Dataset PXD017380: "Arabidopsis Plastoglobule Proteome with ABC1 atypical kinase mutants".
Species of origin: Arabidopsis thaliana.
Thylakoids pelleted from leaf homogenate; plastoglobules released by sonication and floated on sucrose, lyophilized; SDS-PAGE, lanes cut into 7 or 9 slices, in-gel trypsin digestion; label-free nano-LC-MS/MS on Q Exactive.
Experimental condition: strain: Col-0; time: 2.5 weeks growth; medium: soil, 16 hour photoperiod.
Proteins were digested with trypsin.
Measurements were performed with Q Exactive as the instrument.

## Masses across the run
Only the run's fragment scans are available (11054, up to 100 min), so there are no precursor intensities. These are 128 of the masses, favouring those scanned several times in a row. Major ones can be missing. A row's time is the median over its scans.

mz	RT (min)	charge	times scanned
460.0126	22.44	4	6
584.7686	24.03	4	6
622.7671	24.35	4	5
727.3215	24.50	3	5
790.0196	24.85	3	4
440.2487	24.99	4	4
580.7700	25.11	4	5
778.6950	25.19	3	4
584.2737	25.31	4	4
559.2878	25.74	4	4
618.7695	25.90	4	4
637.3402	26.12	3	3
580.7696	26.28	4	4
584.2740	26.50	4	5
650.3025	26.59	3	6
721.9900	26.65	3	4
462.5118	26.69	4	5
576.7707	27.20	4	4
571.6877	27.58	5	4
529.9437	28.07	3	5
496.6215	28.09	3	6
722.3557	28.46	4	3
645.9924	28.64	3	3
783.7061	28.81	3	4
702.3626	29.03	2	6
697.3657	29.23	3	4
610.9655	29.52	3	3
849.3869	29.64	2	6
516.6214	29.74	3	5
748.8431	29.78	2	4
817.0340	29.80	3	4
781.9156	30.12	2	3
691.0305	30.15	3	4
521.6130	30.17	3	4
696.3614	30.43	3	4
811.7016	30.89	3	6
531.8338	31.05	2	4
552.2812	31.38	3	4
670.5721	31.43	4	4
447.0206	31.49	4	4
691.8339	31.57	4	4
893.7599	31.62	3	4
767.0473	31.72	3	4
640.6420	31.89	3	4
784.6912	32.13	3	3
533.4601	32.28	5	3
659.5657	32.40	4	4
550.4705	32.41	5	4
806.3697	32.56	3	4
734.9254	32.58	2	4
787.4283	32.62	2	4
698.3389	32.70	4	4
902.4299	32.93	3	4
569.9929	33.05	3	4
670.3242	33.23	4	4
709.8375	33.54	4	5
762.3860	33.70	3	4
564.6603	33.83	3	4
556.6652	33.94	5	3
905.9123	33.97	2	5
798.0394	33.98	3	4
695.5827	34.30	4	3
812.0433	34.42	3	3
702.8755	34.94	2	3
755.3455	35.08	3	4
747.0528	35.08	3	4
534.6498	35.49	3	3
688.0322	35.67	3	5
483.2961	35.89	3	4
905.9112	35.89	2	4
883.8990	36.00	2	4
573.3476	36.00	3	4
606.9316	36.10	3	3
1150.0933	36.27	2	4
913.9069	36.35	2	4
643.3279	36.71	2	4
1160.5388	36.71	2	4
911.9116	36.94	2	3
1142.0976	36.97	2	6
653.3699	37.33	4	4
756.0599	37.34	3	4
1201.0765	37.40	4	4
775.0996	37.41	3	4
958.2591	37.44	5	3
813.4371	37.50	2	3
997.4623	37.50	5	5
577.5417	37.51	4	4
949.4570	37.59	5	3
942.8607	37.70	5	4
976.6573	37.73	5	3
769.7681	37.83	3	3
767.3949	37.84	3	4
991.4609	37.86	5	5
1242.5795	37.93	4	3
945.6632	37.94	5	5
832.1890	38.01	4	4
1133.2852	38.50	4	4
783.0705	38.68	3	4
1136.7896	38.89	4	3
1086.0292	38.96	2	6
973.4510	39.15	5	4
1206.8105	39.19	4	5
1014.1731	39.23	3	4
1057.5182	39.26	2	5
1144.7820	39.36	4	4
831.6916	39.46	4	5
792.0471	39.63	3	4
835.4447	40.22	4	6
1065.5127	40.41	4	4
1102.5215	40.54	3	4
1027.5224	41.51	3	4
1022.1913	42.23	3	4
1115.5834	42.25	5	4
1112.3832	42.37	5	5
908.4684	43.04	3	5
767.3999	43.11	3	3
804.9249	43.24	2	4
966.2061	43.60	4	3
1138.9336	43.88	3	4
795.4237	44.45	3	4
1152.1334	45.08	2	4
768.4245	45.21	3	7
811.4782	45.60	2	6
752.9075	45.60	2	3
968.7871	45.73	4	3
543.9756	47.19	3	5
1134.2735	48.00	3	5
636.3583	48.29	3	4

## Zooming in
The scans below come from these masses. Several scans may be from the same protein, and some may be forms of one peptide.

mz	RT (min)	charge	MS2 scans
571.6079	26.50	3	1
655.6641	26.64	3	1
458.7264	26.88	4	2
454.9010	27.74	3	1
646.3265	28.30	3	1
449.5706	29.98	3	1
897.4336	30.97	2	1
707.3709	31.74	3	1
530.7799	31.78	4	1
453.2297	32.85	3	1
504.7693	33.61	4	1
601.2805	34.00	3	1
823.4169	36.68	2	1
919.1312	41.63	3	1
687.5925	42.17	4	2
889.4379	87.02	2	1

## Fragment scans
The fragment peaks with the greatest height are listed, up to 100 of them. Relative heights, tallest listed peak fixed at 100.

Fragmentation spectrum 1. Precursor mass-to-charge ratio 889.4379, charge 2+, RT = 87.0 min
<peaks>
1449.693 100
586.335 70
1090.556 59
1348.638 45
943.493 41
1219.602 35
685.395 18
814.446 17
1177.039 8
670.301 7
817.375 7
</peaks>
Candidate: GTGITEEFEEVPVQSR
Conf.: almost certain, 99%
From: Photosystem II stability/assembly factor HCF136, chloroplastic (HCF136, O82660)
Marked peaks: y5 = 586.335 | y6 = 685.395 | y7 = 814.446 | y8 = 943.493 | y9 = 1090.556 | y10 = 1219.602 | y11 = 1348.638 | y12 = 1449.693 | b7-H2O = 670.301 | b8-H2O = 817.375

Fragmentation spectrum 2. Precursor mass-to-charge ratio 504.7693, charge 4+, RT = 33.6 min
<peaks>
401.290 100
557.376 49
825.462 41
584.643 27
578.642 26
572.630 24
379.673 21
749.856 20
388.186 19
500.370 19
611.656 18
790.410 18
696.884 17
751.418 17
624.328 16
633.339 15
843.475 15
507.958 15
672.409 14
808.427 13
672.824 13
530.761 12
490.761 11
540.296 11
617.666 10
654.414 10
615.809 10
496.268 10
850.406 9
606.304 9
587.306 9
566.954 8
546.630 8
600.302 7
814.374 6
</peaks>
Candidate: FVDDKKGFVLGNDGVLLR plus an aluminium ion in place of three protons (+23.958 Da), site not determined
Conf.: about even, 40%
Other contenders: none of these - about even, 60%
From: Photosystem II stability/assembly factor HCF136, chloroplastic (HCF136, O82660), if the peptide is right
Marked peaks: y3 = 401.290 | y5 = 557.376 | y6 = 672.409 | y8 = 843.475 | b7 = 814.374 | b9++ = 530.761 | b10++ = 587.306 | b11++ = 615.809 | b12++ = 672.824 | y8-H2O = 825.462 | b14-H2O++ = 749.856

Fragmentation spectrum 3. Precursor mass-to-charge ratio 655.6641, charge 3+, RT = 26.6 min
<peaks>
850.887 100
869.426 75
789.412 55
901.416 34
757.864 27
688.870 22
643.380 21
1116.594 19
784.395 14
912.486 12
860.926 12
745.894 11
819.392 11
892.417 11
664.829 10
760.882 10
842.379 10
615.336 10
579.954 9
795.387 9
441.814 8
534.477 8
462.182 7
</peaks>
Candidate: AGVC[+57.0215]SNFLC[+57.0215]NAKPGDKVK
Conf.: highly likely, 90%
From: Ferredoxin--NADP reductase, root isozyme 1, chloroplastic (RFNR1, Q9M0V6)
Marked peaks: y6 = 643.380 | y10 = 1116.594 | y11++ = 615.336 | y12++ = 688.870 | y13++ = 745.894 | y14++ = 789.412 | y15++ = 869.426 | y15+++ = 579.954 | y15-NH3++ = 860.926 | b17-NH3++ = 901.416

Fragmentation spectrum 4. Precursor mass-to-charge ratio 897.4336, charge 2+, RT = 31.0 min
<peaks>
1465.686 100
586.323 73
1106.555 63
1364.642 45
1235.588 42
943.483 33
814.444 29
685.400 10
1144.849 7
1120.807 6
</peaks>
Candidate: unidentified

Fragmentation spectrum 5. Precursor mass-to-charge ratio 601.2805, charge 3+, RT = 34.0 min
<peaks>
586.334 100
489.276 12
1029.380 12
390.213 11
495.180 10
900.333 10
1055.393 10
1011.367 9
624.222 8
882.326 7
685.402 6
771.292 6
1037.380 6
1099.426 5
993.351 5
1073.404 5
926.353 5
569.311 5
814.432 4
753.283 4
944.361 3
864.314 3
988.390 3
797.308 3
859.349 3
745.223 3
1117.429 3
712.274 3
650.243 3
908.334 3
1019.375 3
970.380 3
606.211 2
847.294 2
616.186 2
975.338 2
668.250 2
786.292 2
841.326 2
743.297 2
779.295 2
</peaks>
Candidate: GTGITEEFEEVPVQSR and an aluminium ion in place of three protons (+23.958 Da), position not fixed by the fragments
Conf.: about even, 40%
Other contenders: none of these - about even, 60%
From: Photosystem II stability/assembly factor HCF136, chloroplastic (HCF136, O82660), if the peptide is right
Marked peaks: y3 = 390.213 | y4 = 489.276 | y5 = 586.334 | y6 = 685.402 | y7 = 814.432 | b7 = 712.274 | b8 = 859.349 | b9 = 988.390 | b10 = 1117.429 | y5-NH3 = 569.311 | b8-H2O = 841.326 | b9-H2O = 970.380 | b10-H2O = 1099.426

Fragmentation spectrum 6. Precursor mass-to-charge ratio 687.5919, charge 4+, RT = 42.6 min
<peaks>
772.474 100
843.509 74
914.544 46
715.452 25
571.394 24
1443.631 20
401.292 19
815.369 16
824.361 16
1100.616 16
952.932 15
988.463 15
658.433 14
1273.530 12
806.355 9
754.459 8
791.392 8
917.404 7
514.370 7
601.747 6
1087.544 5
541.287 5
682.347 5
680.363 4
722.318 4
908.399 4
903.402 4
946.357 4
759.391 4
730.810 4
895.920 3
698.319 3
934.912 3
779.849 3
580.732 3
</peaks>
Candidate: GFGILDVGYRSEEEAWAAGGSGILLR with an aluminium ion in place of three protons (+23.958 Da) (unlocalised)
Conf.: about even, 40%
Other contenders: none of these - about even, 60%
From: Photosystem II stability/assembly factor HCF136, chloroplastic (HCF136, O82660), if the peptide is right
Marked peaks: y3 = 401.292 | y4 = 514.370 | y5 = 571.394 | y6 = 658.433 | y7 = 715.452 | y8 = 772.474 | y9 = 843.509 | y10 = 914.544 | y11 = 1100.616 | b8 = 759.391 | b15++ = 824.361 | b16++ = 917.404 | b17++ = 952.932 | y8-H2O = 754.459 | b14-H2O++ = 779.849 | b15-H2O++ = 815.369 | b16-H2O++ = 908.399

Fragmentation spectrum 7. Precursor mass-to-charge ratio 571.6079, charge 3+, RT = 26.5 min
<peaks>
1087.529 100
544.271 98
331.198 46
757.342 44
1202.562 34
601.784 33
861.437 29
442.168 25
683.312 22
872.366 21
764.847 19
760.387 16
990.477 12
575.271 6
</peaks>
Candidate: AIYYDPETGKEDPSK
Conf.: almost certain, 99%
From: Ferredoxin--NADP reductase, root isozyme 1, chloroplastic (RFNR1, Q9M0V6)
Marked peaks: y3 = 331.198 | y5 = 575.271 | y7 = 760.387 | y8 = 861.437 | y9 = 990.477 | y10 = 1087.529 | y10++ = 544.271 | y11 = 1202.562 | y11++ = 601.784 | y12++ = 683.312 | y13++ = 764.847

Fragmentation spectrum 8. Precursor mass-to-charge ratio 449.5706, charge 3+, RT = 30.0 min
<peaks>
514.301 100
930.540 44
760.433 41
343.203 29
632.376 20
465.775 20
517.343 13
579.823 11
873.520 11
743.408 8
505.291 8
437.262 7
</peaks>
Candidate: GMMPGIQDTLKR
Conf.: almost certain, 99%
From: Ferredoxin--NADP reductase, root isozyme 1, chloroplastic (RFNR1, Q9M0V6) (or a close relative)
Marked peaks: y4 = 517.343 | y5 = 632.376 | y6 = 760.433 | y7 = 873.520 | y7++ = 437.262 | y8 = 930.540 | y8++ = 465.775 | y9++ = 514.301 | y9+++ = 343.203 | y10++ = 579.823 | y6-NH3 = 743.408 | y9-H2O++ = 505.291

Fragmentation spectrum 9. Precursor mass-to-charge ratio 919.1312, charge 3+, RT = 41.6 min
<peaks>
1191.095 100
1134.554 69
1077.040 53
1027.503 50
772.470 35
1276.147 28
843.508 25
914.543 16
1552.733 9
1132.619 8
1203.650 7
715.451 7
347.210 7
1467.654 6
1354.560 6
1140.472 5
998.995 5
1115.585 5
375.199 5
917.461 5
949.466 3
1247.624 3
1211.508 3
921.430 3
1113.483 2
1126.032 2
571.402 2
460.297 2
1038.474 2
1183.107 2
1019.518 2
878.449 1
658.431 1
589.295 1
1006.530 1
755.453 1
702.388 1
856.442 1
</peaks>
Candidate: GFGILDVGYRSEEEAW[+31.9898]AAGGSGILLR
Conf.: highly likely, 90%
From: Photosystem II stability/assembly factor HCF136, chloroplastic (HCF136, O82660)
Marked peaks: y5 = 571.402 | y6 = 658.431 | y7 = 715.451 | y8 = 772.470 | y9 = 843.508 | y10 = 914.543 | y11 = 1132.619 | y12 = 1203.650 | y17++ = 917.461 | y18++ = 998.995 | y19++ = 1027.503 | y20++ = 1077.040 | y21++ = 1134.554 | y22++ = 1191.095 | y23++ = 1247.624 | y24++ = 1276.147 | b4 = 375.199 | b7 = 702.388 | b14 = 1552.733 | b16++ = 921.430 | y8-NH3 = 755.453 | y11-NH3 = 1115.585 | y21-NH3++ = 1126.032 | a4 = 347.210

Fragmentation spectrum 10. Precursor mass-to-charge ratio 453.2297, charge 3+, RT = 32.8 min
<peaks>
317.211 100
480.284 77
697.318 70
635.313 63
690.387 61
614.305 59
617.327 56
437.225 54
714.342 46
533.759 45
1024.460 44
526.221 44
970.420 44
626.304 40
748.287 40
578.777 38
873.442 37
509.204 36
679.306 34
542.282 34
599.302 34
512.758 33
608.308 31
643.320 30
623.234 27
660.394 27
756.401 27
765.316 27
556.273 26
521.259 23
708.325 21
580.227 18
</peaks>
Candidate: unidentified

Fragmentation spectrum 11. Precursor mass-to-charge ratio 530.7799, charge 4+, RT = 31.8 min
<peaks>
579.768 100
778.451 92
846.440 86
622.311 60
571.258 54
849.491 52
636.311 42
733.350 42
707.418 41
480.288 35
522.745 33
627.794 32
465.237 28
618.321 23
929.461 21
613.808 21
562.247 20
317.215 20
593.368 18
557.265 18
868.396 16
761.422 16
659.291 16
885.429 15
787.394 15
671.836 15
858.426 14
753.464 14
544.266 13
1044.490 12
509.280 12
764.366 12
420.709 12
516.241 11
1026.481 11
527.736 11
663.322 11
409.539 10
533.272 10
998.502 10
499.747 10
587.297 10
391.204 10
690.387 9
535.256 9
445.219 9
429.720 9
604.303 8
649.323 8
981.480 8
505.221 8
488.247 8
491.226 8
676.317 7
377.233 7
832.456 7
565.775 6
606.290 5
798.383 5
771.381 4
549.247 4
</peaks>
Candidate: SWNRDKAADNIAANLYAVK
Conf.: almost certain, 99%
From: Photosystem II stability/assembly factor HCF136, chloroplastic (HCF136, O82660)
Marked peaks: y3 = 317.215 | y4 = 480.288 | y5 = 593.368 | y6 = 707.418 | y7 = 778.451 | y8 = 849.491 | b4 = 544.266 | b5 = 659.291 | b6 = 787.394 | b7 = 858.426 | b7++ = 429.720 | b8 = 929.461 | b8++ = 465.237 | b9 = 1044.490 | b9++ = 522.745 | b10++ = 579.768 | b11++ = 636.311 | b12++ = 671.836 | b14++ = 764.366 | y6-NH3 = 690.387 | y7-NH3 = 761.422 | y8-NH3 = 832.456 | b7-H2O++ = 420.709 | b9-H2O = 1026.481 | b10-NH3++ = 571.258 | b11-NH3++ = 627.794 | b12-NH3++ = 663.322

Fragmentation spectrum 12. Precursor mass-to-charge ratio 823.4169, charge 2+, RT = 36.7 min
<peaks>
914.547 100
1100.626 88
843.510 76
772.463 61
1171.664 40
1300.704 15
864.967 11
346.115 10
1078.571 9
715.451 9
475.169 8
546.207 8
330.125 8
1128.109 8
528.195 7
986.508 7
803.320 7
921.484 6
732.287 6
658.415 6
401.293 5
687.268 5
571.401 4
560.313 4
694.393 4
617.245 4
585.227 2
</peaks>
Compared with scan 9, this peptide measures about 1109.55 Da lighter. The peaks in common include scan 9's y5, y7, y8, y9 and y10.
Candidate: SEEEAWAAGGSGILLR
Conf.: almost certain, 99%
From: Photosystem II stability/assembly factor HCF136, chloroplastic (HCF136, O82660)
Marked peaks: y3 = 401.293 | y5 = 571.401 | y7 = 715.451 | y8 = 772.463 | y9 = 843.510 | y10 = 914.547 | y11 = 1100.626 | y12 = 1171.664 | y13 = 1300.704 | b4 = 475.169 | b5 = 546.207 | b6 = 732.287 | b7 = 803.320 | b5-H2O = 528.195

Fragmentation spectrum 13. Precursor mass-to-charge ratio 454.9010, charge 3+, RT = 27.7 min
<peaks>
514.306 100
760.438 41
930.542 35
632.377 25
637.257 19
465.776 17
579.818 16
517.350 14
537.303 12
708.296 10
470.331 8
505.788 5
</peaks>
Relative to scan 8, this peptide measures about 15.99 Da heavier. Recurring here: scan 8's y4, y5, y6, y8, y8++, y9++ and y10++.
Candidate: GM[+15.9949]MPGIQDTLKR
Conf.: more likely than not, 80%
Other contenders: GMM[+15.9949]PGIQDTLKR - less likely, 15%
The peaks do not settle the modification site.
From: Ferredoxin--NADP reductase, root isozyme 1, chloroplastic (RFNR1, Q9M0V6) (or a close relative)
Marked peaks, assuming the first: y4 = 517.350 | y5 = 632.377 | y6 = 760.438 | y8 = 930.542 | y8++ = 465.776 | y9++ = 514.306 | y10++ = 579.818 | y9-NH3++ = 505.788

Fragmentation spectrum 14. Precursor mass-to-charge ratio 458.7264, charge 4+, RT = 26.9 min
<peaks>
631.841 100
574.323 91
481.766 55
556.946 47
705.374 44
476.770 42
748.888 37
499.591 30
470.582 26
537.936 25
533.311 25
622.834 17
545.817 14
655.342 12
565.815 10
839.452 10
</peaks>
Candidate: YGDSFDGKTASLC[+57.0215]VRR
Conf.: almost certain, 99%
From: Ferredoxin--NADP reductase, root isozyme 1, chloroplastic (RFNR1, Q9M0V6)
Marked peaks: y8++ = 481.766 | y9++ = 545.817 | y10++ = 574.323 | y11++ = 631.841 | y12++ = 705.374 | y12+++ = 470.582 | y13++ = 748.888 | y13+++ = 499.591 | y14+++ = 537.936 | y15+++ = 556.946 | y10-NH3++ = 565.815 | y11-H2O++ = 622.834

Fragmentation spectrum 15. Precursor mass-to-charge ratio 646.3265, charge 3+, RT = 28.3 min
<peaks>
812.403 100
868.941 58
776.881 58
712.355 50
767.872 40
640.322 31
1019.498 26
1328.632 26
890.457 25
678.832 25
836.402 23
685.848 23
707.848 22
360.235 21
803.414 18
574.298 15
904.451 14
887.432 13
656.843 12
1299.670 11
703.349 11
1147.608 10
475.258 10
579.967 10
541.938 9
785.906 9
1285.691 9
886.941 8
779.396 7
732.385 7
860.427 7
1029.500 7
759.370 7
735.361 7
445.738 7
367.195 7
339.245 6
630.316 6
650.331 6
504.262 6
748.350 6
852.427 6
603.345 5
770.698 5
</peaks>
Candidate: EALAEFEKESAEKDVGGK
Conf.: almost certain, 99%
From: UPF0496 protein At3g28270 (At3g28270, Q9LHD9)
Marked peaks: y5 = 475.258 | y6 = 603.345 | y7 = 732.385 | y8 = 803.414 | y9 = 890.457 | y9++ = 445.738 | y10 = 1019.498 | y11 = 1147.608 | y11++ = 574.298 | y13++ = 712.355 | y14++ = 776.881 | y15++ = 812.403 | y16++ = 868.941 | y17++ = 904.451 | y12-NH3++ = 630.316 | y13-H2O++ = 703.349 | y14-H2O++ = 767.872 | y16-NH3++ = 860.427 | b4-H2O = 367.195 | b9-H2O = 1029.500 | prec-H2O+++ = 640.322

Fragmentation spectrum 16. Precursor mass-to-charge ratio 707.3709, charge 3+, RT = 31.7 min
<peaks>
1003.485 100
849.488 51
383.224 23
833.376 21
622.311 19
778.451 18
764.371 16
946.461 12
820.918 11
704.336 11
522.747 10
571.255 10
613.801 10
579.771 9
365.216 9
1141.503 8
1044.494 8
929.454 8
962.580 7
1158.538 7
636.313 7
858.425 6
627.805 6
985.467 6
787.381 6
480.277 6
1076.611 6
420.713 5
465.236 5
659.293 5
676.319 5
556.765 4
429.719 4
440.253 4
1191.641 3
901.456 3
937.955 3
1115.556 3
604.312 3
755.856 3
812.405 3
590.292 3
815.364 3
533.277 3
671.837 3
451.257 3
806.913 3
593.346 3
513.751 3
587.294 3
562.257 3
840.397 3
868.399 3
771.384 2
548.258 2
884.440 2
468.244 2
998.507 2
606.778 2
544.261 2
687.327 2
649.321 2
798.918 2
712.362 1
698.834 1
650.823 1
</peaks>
Same neutral mass as scan 11, at another charge and at about the same time. Shared peaks include that scan's b9++, b10++, b11++, b12++, b14++, y4, y7 and y8.
Candidate: SWNRDKAADNIAANLYAVK
Conf.: almost certain, 99%
From: Photosystem II stability/assembly factor HCF136, chloroplastic (HCF136, O82660)
Marked peaks: y4 = 480.277 | y7 = 778.451 | y8 = 849.488 | y9 = 962.580 | y10 = 1076.611 | y11 = 1191.641 | b4 = 544.261 | b5 = 659.293 | b6 = 787.381 | b7 = 858.425 | b7++ = 429.719 | b8 = 929.454 | b8++ = 465.236 | b9 = 1044.494 | b9++ = 522.747 | b10 = 1158.538 | b10++ = 579.771 | b11++ = 636.313 | b12++ = 671.837 | b14++ = 764.371 | b15++ = 820.918 | b17++ = 937.955 | b7-H2O = 840.397 | b7-H2O++ = 420.713 | b9-H2O++ = 513.751 | b10-NH3 = 1141.503 | b10-NH3++ = 571.255 | b11-NH3++ = 627.805 | b13-NH3++ = 698.834 | b14-NH3++ = 755.856 | b15-NH3++ = 812.405

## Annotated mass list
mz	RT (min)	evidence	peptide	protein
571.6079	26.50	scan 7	AIYYDPETGKEDPSK	RFNR1
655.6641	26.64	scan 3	AGVC[+57.0215]SNFLC[+57.0215]NAKPGDKVK	RFNR1
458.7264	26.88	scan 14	YGDSFDGKTASLC[+57.0215]VRR	RFNR1
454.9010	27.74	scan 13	GM[+15.9949]MPGIQDTLKR (site uncertain)	RFNR1 (or a close relative)
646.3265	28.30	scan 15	EALAEFEKESAEKDVGGK	At3g28270
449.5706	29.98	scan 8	GMMPGIQDTLKR	RFNR1 (or a close relative)
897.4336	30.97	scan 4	unassigned	-
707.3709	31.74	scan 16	SWNRDKAADNIAANLYAVK	HCF136
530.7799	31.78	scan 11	SWNRDKAADNIAANLYAVK	HCF136
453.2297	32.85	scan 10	unassigned	-
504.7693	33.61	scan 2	FVDDKKGFVLGNDGVLLR and an aluminium ion in place of three protons (+23.958 Da), position not fixed by the fragments (only a guess)	HCF136, if the peptide is right
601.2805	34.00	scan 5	GTGITEEFEEVPVQSR, carrying an aluminium ion in place of three protons (+23.958 Da) at an undetermined site (only a guess)	HCF136, if the peptide is right
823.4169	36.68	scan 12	SEEEAWAAGGSGILLR	HCF136
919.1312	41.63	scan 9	GFGILDVGYRSEEEAW[+31.9898]AAGGSGILLR	HCF136
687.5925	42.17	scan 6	GFGILDVGYRSEEEAWAAGGSGILLR with an aluminium ion in place of three protons (+23.958 Da) (unlocalised) (only a guess)	HCF136, if the peptide is right
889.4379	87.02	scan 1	GTGITEEFEEVPVQSR	HCF136

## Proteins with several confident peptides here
- Scans 1, 9, 11, 12 and 16: 4 peptides of Photosystem II stability/assembly factor HCF136, chloroplastic (HCF136, O82660). These scans cover residues 316-357 and 364-382 of its 403 residues. Scans 2, 5 and 6 may belong here too.
- Scans 3, 7, 8, 13 and 14: 4 peptides of Ferredoxin--NADP reductase, root isozyme 1, chloroplastic (RFNR1, Q9M0V6). These scans cover residues 162-210 and 340-351 of its 378 residues. 1 of the peptides could also come from a close relative.